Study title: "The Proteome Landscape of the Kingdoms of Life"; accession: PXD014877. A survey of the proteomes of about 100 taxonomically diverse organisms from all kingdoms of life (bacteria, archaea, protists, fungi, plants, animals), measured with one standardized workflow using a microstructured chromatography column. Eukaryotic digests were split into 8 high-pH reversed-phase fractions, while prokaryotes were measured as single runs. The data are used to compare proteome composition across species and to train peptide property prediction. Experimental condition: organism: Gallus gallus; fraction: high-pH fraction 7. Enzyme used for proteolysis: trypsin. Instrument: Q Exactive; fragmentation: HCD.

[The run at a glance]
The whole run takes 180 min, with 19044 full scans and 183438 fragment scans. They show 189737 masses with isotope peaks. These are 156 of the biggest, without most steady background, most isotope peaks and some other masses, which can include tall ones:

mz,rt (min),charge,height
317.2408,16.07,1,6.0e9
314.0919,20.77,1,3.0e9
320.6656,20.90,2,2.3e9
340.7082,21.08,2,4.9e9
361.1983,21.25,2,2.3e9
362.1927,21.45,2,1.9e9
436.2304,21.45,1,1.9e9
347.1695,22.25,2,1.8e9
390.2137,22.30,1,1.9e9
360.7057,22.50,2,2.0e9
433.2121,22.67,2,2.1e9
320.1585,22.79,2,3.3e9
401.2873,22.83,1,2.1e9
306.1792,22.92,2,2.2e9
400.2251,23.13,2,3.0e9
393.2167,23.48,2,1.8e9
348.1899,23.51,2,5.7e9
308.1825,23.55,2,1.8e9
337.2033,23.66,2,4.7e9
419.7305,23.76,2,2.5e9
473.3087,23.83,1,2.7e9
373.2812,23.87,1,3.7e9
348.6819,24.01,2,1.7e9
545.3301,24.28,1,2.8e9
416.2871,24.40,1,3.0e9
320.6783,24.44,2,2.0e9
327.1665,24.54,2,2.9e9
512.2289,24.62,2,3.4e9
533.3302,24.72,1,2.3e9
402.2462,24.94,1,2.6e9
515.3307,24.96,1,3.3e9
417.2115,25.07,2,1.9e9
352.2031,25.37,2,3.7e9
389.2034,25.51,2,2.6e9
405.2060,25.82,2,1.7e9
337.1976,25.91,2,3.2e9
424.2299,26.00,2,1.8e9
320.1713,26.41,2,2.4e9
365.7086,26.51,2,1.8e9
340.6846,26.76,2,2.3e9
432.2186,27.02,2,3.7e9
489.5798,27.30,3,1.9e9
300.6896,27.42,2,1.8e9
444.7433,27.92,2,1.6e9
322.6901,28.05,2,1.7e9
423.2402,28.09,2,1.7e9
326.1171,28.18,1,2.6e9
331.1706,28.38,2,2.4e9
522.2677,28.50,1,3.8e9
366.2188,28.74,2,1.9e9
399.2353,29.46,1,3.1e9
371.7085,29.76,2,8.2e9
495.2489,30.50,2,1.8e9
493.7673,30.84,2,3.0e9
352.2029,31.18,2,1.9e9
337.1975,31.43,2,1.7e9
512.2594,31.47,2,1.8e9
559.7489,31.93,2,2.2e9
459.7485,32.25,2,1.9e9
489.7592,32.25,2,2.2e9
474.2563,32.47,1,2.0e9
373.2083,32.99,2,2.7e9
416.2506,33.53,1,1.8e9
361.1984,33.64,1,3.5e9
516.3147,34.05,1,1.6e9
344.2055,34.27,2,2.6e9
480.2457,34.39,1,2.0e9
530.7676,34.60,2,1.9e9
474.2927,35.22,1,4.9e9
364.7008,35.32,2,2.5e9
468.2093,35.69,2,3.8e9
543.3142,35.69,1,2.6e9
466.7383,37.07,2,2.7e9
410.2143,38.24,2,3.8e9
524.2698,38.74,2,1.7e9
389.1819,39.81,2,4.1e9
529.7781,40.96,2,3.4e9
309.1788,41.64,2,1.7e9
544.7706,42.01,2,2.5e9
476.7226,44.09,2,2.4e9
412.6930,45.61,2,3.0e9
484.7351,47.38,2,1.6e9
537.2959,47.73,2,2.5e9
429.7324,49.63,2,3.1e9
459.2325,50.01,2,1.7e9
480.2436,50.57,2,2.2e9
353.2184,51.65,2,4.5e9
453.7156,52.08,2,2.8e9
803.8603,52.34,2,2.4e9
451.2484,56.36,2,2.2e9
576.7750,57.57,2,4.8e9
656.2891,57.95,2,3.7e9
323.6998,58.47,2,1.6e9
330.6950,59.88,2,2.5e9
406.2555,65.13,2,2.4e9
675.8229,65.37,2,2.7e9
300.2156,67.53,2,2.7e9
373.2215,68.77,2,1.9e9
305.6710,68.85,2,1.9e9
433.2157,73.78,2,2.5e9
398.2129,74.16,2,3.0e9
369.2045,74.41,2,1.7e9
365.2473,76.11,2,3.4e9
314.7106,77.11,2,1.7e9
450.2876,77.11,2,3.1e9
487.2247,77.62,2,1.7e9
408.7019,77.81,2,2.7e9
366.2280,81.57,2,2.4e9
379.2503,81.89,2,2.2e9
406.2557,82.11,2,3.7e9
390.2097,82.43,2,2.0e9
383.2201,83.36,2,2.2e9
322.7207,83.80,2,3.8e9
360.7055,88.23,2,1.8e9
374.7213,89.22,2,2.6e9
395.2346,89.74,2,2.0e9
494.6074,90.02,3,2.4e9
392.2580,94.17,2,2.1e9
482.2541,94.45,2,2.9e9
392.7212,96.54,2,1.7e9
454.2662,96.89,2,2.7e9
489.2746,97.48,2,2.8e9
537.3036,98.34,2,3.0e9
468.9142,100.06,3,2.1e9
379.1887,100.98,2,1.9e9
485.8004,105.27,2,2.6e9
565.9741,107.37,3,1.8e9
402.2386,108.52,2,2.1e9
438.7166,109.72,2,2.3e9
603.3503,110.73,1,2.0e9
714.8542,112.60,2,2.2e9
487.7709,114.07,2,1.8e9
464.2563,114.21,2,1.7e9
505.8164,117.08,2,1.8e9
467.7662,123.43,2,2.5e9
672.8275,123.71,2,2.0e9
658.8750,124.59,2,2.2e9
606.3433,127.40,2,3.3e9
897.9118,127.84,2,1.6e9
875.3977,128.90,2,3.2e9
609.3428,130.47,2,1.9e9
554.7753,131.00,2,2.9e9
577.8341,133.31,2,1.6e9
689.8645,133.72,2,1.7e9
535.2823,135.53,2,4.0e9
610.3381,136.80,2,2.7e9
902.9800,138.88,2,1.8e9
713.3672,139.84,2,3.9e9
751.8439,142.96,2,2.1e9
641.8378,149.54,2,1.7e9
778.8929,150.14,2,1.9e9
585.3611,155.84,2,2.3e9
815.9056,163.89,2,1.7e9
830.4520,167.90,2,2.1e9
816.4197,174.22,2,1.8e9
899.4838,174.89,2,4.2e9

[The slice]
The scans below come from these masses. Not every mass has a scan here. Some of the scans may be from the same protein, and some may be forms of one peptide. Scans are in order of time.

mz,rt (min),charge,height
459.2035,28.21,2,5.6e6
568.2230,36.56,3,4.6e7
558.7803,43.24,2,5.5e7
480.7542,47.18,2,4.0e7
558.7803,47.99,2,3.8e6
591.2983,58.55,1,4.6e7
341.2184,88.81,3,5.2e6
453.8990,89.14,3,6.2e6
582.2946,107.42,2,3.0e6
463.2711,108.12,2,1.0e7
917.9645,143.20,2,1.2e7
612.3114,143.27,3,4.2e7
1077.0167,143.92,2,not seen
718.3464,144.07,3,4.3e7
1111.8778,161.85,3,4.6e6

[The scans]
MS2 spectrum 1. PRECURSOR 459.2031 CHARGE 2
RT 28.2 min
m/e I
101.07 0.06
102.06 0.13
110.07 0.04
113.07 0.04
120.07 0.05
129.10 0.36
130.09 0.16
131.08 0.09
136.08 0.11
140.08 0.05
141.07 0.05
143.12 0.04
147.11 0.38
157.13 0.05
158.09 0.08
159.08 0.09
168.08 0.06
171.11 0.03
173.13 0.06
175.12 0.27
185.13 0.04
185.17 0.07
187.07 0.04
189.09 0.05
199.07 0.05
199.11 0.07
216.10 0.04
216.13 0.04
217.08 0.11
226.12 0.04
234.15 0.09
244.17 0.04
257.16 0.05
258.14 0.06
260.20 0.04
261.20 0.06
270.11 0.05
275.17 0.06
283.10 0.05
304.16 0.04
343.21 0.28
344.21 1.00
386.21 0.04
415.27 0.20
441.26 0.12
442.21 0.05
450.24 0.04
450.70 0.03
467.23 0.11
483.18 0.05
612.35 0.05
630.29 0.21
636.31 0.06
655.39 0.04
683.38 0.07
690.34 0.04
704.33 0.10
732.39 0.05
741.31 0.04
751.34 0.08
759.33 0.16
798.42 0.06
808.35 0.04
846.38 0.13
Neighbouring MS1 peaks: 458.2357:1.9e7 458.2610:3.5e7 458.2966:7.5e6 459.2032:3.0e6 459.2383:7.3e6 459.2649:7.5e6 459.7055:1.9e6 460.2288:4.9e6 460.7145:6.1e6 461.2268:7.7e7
Interpretation: ASEYYER (90%)
Source protein: G protein signaling modulator 1 (GPSM1, A0A8V1AHY6)
Peak identities:
102.06	imm. E
131.08	a2
136.08	imm. Y
141.07	b2-H2O
158.09	y1-NH3
159.08	b2
175.12	y1
270.11	b3-H2O
304.16	y2
467.23	y3
630.29	y4
741.31	y5-H2O
759.33	y5

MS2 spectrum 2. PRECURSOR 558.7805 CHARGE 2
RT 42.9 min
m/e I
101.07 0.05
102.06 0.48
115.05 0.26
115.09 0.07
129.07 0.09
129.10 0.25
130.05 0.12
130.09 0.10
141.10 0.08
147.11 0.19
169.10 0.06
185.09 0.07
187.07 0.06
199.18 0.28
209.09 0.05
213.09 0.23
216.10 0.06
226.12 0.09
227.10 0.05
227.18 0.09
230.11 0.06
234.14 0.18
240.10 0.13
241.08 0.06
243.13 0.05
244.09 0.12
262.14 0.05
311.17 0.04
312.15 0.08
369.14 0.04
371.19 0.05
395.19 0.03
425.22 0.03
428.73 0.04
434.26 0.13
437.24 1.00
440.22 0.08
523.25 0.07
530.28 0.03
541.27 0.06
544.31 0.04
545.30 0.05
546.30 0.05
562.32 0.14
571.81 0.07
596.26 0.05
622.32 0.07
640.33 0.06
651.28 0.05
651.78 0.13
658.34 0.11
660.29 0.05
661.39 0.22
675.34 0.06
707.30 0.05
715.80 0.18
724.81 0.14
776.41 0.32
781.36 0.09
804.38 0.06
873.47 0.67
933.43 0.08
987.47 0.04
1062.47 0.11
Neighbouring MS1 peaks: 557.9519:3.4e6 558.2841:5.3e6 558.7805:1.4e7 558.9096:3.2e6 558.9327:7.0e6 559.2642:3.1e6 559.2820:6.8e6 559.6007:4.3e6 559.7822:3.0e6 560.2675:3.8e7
Interpretation: GGEPDVQTVSK (99%)
Source protein: Nucleolar GTP-binding protein 2 (GNL2, A0A8V0YQ98)
Peak identities:
101.07	imm. Q
102.06	imm. E
115.05	b2
129.10	y1-H2O
130.09	y1-NH3
147.11	y1
185.09	internal PD-CO
187.07	internal GE
209.09	internal EP-H2O
213.09	internal PD
216.10	a3
227.10	internal EP
230.11	internal QT
234.14	y2
244.09	b3
312.15	internal PDV
428.73	y8-NH3(2+)
434.26	y4
437.24	y8(2+)
440.22	internal PDVQ
541.27	internal PDVQT
544.31	y5-H2O
545.30	y5-NH3
562.32	y5
640.33	internal PDVQTV
661.39	y6
776.41	y7
873.47	y8

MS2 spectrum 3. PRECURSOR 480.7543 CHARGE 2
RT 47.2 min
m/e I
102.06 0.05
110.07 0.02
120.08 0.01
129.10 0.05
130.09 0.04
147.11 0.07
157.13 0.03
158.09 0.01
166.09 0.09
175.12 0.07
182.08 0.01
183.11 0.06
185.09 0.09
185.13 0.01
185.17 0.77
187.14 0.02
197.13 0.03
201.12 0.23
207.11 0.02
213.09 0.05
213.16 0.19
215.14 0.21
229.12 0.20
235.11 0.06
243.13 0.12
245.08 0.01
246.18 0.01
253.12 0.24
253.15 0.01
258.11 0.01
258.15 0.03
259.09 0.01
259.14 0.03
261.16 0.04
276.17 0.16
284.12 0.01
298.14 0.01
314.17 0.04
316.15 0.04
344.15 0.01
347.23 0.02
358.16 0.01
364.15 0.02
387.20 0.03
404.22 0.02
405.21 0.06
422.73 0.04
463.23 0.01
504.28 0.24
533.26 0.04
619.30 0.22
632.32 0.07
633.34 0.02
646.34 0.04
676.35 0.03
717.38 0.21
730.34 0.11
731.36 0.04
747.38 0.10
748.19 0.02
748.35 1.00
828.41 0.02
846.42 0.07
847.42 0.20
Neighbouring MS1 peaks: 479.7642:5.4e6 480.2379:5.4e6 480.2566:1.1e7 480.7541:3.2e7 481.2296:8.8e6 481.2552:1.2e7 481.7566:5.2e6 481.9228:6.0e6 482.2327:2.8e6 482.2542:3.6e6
Interpretation: LVEDVETR (99%)
Source protein: Spermatogenesis-defective protein 39 homolog (VIPAS39, A0A8V0XQP5)
Peak identities:
102.06	imm. E
158.09	y1-NH3
175.12	y1
185.17	a2
201.12	internal VE-CO
213.16	b2
229.12	internal VE
245.08	internal ED
259.14	y2-NH3
276.17	y2
344.15	internal VED
387.20	y3-H2O
405.21	y3
504.28	y4
619.30	y5
730.34	y6-H2O
748.35	y6
847.42	y7

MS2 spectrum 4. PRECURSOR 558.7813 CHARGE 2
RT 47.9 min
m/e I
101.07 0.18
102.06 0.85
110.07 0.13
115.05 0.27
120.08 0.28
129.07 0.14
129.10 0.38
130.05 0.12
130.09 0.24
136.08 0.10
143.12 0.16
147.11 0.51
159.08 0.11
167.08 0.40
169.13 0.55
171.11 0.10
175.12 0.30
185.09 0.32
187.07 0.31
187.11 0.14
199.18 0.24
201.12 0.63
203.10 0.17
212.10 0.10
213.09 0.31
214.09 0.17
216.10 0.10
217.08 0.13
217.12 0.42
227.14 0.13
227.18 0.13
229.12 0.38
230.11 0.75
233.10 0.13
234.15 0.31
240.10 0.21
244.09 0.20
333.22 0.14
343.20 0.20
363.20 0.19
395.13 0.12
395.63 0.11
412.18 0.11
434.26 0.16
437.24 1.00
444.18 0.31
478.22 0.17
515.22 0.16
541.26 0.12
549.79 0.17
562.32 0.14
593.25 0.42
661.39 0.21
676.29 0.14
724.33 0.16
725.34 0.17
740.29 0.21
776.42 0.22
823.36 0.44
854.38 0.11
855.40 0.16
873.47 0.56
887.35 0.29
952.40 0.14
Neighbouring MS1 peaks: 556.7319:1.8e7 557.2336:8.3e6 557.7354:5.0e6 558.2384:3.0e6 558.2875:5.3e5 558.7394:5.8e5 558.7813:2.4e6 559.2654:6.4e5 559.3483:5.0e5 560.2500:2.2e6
Same precursor as scan 2, but 5 min later. Shared peaks include scan 2's y1, y2, y4, y5, y6, y7, y8 and y8(2+).
Interpretation: GGEPDVQTVSK (99%)
Source protein: Nucleolar GTP-binding protein 2 (GNL2, A0A8V0YQ98)
Peak identities:
101.07	imm. Q
102.06	imm. E
115.05	b2
129.10	y1-H2O
130.09	y1-NH3
147.11	y1
216.10	a3
217.12	y2-NH3
234.15	y2
244.09	b3
333.22	y3
434.26	y4
437.24	y8(2+)
541.26	internal PDVQT
562.32	y5
661.39	y6
776.42	y7
873.47	y8

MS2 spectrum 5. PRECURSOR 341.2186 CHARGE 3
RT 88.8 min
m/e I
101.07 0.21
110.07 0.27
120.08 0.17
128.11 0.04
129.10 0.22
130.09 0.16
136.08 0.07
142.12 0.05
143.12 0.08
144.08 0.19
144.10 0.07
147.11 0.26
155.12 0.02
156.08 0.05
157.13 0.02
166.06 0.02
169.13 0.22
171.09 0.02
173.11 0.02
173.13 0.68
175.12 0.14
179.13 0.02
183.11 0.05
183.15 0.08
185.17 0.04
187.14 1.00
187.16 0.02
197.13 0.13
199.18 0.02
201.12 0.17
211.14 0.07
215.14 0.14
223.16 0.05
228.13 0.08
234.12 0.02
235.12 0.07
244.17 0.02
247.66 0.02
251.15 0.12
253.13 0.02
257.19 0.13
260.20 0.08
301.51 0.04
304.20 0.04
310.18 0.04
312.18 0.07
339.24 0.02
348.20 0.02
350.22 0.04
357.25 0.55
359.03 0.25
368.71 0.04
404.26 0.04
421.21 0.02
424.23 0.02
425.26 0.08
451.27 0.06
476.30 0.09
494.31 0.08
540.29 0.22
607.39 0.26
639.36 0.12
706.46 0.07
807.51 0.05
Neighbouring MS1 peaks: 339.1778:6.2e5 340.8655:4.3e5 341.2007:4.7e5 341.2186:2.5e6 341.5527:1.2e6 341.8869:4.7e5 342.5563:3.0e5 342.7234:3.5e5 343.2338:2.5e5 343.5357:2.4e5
Interpretation: TLTVLHPLK (99%)
Source protein: Protein YIPF5 (yipf5, Q6P5I8, Danio rerio)
Peak identities:
110.07	imm. H
129.10	y1-H2O
130.09	y1-NH3
147.11	y1
173.13	internal TV-CO
179.13	y3(2+)
183.11	internal TV-H2O
183.15	internal PL-CO
187.14	a2
197.13	b2-H2O
201.12	internal TV
211.14	internal PL
215.14	b2
223.16	internal LH-CO
235.12	internal HP
247.66	y4(2+)
251.15	internal LH
260.20	y2
304.20	y5(2+)
339.24	y3-H2O
348.20	internal LHP
350.22	internal VLH
357.25	y3
404.26	y7(2+)
451.27	internal TVLH
476.30	y4-H2O
494.31	y4
607.39	y5
706.46	y6
807.51	y7

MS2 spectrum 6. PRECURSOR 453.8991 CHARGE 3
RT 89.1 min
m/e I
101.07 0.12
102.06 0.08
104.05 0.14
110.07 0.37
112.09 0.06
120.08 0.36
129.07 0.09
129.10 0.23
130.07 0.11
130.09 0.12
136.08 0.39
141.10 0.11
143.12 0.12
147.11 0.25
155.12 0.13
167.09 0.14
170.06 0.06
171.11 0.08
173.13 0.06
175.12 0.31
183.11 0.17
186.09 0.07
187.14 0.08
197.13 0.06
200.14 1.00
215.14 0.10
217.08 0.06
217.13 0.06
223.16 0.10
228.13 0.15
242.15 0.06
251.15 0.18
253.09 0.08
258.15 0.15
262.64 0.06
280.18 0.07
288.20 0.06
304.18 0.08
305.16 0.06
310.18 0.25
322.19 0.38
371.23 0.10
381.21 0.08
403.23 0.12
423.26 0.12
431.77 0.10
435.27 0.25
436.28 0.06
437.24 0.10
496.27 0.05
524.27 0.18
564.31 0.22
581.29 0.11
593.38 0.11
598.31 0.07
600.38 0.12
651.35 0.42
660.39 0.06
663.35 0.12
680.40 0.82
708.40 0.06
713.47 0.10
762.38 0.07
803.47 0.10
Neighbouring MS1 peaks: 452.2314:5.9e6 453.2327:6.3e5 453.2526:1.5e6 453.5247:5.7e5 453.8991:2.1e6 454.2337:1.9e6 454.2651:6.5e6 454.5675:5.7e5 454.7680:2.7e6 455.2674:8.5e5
Interpretation: HLAMAGQSEIFR (99%)
Source protein: Spermatogenesis-defective protein 39 homolog (VIPAS39, A0A8V0XQP5)
Peak identities:
101.07	imm. Q
102.06	imm. E
104.05	imm. M
110.07	imm. H
112.09	imm. R-NH3
120.08	imm. F
175.12	y1
223.16	a2
251.15	b2
262.64	b5(2+)
304.18	b3-H2O
305.16	y2-NH3
322.19	b3
435.27	y3
496.27	a5
524.27	b5
564.31	y4
581.29	b6
651.35	y5
762.38	y6-NH3

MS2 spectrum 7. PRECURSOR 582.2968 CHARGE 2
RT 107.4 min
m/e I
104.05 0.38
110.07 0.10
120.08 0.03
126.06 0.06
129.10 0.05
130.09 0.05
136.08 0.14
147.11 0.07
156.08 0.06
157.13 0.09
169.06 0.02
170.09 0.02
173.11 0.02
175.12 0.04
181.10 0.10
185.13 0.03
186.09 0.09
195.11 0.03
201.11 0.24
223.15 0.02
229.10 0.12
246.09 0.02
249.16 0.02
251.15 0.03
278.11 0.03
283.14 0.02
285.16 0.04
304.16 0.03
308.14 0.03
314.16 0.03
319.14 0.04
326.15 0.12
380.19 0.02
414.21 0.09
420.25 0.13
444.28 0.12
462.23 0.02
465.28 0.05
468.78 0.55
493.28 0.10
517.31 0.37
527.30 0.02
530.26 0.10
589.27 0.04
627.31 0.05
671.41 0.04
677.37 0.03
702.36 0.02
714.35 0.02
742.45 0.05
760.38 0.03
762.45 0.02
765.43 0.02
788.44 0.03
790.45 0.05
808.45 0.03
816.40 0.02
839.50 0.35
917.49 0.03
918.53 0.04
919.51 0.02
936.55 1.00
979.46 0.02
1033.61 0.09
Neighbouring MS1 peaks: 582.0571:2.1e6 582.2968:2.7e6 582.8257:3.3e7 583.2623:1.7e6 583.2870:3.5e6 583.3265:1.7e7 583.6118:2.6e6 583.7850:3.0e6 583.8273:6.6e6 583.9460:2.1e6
Interpretation: ALYNIGNVYH (35%); alternatively ALYNLGNVYH (35%); alternatively something else (30%)
The I/L forms fit the peaks equally well.
Source protein: G protein signaling modulator 1 (GPSM1, A0A8V1AHY6) (or a close relative), if the peptide is right
Peak identities (first sequence):
110.07	imm. H
136.08	imm. Y
156.08	y1
157.13	a2
185.13	b2
319.14	y2
589.27	y5
702.36	y6
816.40	y7
979.46	y8

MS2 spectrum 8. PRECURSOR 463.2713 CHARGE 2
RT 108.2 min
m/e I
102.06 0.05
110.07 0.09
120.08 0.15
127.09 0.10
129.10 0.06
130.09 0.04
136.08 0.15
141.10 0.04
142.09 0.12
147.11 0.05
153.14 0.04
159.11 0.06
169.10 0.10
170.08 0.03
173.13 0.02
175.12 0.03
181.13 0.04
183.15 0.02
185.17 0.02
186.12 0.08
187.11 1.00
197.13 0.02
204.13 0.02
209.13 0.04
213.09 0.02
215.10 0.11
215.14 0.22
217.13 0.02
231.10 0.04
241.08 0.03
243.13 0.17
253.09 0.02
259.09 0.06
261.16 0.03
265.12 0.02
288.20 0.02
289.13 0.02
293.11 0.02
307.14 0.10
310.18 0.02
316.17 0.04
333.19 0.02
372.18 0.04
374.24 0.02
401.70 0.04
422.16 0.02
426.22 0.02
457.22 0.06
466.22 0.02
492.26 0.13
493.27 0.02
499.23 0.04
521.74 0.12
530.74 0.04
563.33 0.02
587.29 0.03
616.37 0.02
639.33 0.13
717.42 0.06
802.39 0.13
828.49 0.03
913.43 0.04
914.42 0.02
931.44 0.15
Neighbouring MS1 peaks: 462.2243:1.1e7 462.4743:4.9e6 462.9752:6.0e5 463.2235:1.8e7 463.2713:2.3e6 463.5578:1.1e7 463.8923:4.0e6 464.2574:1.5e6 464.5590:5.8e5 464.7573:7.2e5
Interpretation: none found

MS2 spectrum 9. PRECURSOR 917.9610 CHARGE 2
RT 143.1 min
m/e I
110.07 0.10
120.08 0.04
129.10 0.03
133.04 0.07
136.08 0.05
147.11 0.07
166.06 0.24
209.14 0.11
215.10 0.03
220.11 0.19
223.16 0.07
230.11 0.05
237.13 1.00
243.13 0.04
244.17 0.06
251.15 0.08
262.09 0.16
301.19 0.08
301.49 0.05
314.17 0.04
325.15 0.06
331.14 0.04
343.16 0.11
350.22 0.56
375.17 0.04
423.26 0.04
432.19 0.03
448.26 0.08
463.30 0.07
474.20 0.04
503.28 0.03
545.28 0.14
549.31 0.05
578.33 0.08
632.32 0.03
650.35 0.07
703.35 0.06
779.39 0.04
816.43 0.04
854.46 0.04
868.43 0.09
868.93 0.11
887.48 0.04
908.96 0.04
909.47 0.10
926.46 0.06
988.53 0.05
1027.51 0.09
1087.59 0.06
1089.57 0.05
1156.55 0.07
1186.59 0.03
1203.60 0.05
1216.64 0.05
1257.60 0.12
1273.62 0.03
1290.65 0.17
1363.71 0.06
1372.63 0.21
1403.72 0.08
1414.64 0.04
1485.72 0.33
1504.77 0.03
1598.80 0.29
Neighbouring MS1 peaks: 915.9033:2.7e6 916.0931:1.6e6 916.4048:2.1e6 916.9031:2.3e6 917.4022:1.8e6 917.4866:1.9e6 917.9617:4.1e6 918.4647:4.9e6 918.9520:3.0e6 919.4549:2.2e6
Interpretation: VHILDTETFETTFGPK (99%)
Source protein: Nucleolar GTP-binding protein 2 (GNL2, A0A8V0YQ98)
Peak identities:
110.07	imm. H
120.08	imm. F
129.10	y1-H2O
147.11	y1
209.14	a2
223.16	internal HI-CO
237.13	b2
244.17	y2
251.15	internal HI
301.19	y3
350.22	b3
448.26	y4
463.30	b4
549.31	y5
578.33	b5
650.35	y6
779.39	y7
868.43	y15(2+)
868.93	y15(2+) iso1
908.96	precursor-H2O(2+)
909.47	b8
926.46	y8
1027.51	y9
1156.55	y10
1257.60	y11
1372.63	y12
1485.72	y13
1598.80	y14

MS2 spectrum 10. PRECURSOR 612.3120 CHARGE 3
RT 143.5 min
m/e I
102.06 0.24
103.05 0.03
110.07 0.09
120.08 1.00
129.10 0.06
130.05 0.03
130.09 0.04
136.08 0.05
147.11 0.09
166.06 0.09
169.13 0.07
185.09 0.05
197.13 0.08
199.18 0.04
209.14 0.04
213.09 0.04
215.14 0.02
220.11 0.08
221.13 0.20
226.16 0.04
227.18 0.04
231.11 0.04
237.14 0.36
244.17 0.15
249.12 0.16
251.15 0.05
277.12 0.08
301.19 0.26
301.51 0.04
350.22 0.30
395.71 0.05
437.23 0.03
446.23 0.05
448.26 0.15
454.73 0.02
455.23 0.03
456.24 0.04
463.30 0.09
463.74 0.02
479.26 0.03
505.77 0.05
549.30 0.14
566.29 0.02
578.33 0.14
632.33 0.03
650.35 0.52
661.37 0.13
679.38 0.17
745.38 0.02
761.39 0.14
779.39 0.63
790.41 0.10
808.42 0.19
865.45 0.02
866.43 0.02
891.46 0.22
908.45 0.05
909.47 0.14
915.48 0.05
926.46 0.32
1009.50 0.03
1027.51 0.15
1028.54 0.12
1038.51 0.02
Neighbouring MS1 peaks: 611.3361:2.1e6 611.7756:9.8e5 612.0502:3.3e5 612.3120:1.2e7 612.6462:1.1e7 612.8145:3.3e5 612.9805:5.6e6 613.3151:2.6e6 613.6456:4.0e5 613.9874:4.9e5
The same neutral mass as scan 9, at another charge and at about the same time. Shared peaks include scan 9's y2, y3, y4, y5, y6, y7, y8 and y9.
Interpretation: VHILDTETFETTFGPK (99%)
Source protein: Nucleolar GTP-binding protein 2 (GNL2, A0A8V0YQ98)
Peak identities:
102.06	imm. E
110.07	imm. H
120.08	imm. F
129.10	y1-H2O
130.09	y1-NH3
147.11	y1
199.18	internal IL-CO
209.14	a2
221.13	internal TF-CO
226.16	y2-H2O
227.18	internal IL
231.11	internal TF-H2O
237.14	b2
244.17	y2
249.12	internal TF
251.15	internal HI
277.12	internal FE
301.19	y3
350.22	b3
395.71	b7-H2O(2+)
446.23	b8-H2O(2+)
448.26	y4
454.73	y8-H2O(2+)
455.23	b8(2+)
463.30	b4
463.74	y8(2+)
479.26	internal HILD
549.30	y5
578.33	b5
650.35	y6
661.37	b6-H2O
679.38	b6
761.39	y7-H2O
779.39	y7
790.41	b7-H2O
808.42	b7
891.46	b8-H2O
908.45	y8-H2O
909.47	b8
926.46	y8
1009.50	y9-H2O
1027.51	y9

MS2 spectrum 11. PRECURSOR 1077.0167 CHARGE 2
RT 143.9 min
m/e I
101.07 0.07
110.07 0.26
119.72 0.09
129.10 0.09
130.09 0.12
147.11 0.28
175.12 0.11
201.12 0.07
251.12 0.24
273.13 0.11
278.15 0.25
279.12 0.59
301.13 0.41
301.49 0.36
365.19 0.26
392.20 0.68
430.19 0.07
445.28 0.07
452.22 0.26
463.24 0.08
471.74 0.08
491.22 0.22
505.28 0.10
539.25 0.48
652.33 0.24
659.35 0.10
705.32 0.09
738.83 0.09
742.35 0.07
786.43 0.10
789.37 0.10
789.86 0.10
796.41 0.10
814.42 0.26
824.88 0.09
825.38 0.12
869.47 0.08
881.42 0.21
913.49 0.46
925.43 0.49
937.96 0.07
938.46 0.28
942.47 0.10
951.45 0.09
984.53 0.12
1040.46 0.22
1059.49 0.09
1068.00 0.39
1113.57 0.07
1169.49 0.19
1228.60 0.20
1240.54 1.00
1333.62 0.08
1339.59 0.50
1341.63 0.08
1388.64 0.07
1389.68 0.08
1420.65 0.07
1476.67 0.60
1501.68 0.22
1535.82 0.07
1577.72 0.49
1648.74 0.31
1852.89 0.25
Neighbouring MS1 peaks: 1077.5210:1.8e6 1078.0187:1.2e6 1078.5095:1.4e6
Interpretation: MFLLATHVAEDGSEISSSMK (99%)
Source protein: ARF like GTPase 9 (ARL9, A0A8V0XLE9)
Peak identities:
110.07	imm. H
129.10	y1-H2O
130.09	y1-NH3
147.11	y1
201.12	internal IS
251.12	a2
278.15	y2
279.12	b2
365.19	y3
392.20	b3
445.28	internal FLLA
452.22	y4
505.28	b4
539.25	y5
652.33	y6
659.35	b6-H2O
738.83	y14(2+)
742.35	b14-H2O(2+)
789.37	y15(2+)
796.41	b7-H2O
814.42	b7
824.88	y16(2+)
825.38	y16(2+) iso1
881.42	y17(2+)
913.49	b8
925.43	y9
937.96	y18(2+)
938.46	b18(2+)
984.53	b9
1040.46	y10
1068.00	precursor-H2O(2+)
1113.57	b10
1169.49	y11
1228.60	b11
1240.54	y12
1339.59	y13
1476.67	y14
1501.68	b14
1577.72	y15
1648.74	y16

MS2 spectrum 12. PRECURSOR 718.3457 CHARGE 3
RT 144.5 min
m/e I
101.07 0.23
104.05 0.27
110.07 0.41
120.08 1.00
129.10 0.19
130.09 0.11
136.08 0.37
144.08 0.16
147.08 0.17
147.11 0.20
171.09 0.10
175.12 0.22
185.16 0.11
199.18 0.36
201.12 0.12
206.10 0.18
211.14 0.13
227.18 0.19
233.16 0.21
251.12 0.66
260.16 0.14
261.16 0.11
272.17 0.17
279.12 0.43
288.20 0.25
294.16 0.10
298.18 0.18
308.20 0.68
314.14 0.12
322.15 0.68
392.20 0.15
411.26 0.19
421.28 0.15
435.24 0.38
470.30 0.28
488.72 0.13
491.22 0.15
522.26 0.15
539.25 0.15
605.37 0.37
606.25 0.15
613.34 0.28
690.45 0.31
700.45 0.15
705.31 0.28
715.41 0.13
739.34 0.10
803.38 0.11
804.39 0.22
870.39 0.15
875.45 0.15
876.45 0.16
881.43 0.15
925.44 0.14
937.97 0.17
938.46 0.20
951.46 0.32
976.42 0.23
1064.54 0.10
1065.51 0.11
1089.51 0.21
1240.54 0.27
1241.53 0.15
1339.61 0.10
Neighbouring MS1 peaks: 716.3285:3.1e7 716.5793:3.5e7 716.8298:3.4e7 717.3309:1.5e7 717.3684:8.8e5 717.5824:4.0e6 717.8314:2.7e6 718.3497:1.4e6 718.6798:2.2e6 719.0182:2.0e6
The same neutral mass as scan 11, at another charge. Recurring here: scan 11's b18(2+), y1, y5, y9, y12, y13, y17(2+) and y18(2+).
Interpretation: MFLLATHVAEDGSEISSSMK (90%)
Source protein: ARF like GTPase 9 (ARL9, A0A8V0XLE9)
Peak identities:
104.05	imm. M
110.07	imm. H
120.08	imm. F
129.10	y1-H2O
130.09	y1-NH3
147.11	y1
251.12	a2
279.12	b2
392.20	b3
539.25	y5
881.43	y17(2+)
925.44	y9
937.97	y18(2+)
938.46	b18(2+)
1240.54	y12
1339.61	y13

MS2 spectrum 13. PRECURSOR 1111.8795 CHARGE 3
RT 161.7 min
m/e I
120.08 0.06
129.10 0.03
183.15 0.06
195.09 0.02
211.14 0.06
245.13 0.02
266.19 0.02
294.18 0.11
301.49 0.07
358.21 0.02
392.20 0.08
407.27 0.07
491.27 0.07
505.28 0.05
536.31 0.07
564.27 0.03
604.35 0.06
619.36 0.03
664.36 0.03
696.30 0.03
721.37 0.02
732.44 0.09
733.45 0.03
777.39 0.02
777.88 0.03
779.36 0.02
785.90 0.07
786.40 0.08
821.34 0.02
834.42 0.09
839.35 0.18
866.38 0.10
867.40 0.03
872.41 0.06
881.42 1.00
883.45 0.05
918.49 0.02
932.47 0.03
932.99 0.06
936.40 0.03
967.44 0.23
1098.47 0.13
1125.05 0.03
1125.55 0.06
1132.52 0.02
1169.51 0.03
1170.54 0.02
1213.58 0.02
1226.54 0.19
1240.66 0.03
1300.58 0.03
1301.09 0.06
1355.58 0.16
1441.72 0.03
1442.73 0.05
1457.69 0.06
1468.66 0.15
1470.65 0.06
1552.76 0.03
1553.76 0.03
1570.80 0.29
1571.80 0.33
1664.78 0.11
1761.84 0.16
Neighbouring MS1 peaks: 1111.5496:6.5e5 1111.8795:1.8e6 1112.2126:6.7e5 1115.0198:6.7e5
Interpretation: IPFFVKPPNAEGGSEPPVLEGAMTSSQSNSEK with an M+2 precursor (95%)
Source protein: Nucleolar GTP-binding protein 2 (GNL2, A0A8V0YQ98)
Peak identities:
120.08	imm. F
129.10	y1-H2O
183.15	a2
211.14	b2
245.13	internal PF
294.18	internal PPV
358.21	b3
392.20	internal PFF
407.27	internal PPVL
491.27	internal PFFV
505.28	b4
536.31	internal PPVLE
564.27	y5
604.35	b5
619.36	internal PFFVK
721.37	b14(2+)
732.44	b6
777.39	b15-NH3(2+)
779.36	y7
785.90	b15(2+)
786.40	b15(2+) iso1
834.42	b16(2+)
866.38	y8
872.41	y17-H2O(2+)
881.42	y17(2+)
932.47	b18(2+)
967.44	y9
1098.47	y10
1169.51	y11
1226.54	y12
1240.66	b11
1300.58	y26(2+)
1301.09	y26(2+) iso1
1355.58	y13
1468.66	y14
1552.76	b15-H2O
1553.76	b15-NH3
1570.80	b15
1571.80	b15 iso1
1664.78	y16
1761.84	y17

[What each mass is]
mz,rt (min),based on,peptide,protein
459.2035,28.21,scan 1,ASEYYER,GPSM1
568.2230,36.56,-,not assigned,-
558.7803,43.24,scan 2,GGEPDVQTVSK,GNL2
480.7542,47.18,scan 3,LVEDVETR,VIPAS39
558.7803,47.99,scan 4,GGEPDVQTVSK,GNL2
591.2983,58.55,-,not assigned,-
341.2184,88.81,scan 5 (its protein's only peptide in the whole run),TLTVLHPLK,yipf5 (rests on one peptide)
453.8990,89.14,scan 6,HLAMAGQSEIFR,VIPAS39
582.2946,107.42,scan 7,ALYNIGNVYH (only a guess),"GPSM1 (or a close relative), if the peptide is right"
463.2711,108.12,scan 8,not assigned,-
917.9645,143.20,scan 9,VHILDTETFETTFGPK,GNL2
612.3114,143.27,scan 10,VHILDTETFETTFGPK,GNL2
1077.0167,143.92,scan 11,MFLLATHVAEDGSEISSSMK,ARL9
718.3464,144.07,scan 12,MFLLATHVAEDGSEISSSMK,ARL9
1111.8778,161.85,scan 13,IPFFVKPPNAEGGSEPPVLEGAMTSSQSNSEK with an M+2 precursor,GNL2

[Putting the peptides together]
- Scans 2, 4, 9, 10 and 13: 3 peptides of Nucleolar GTP-binding protein 2 (GNL2, A0A8V0YQ98). These scans cover residues 198-213, 501-511 and 522-553 of its 789 residues.
- Scans 3 and 6: 2 peptides of Spermatogenesis-defective protein 39 homolog (VIPAS39, A0A8V0XQP5). These scans cover residues 335-346 and 456-463 of its 519 residues.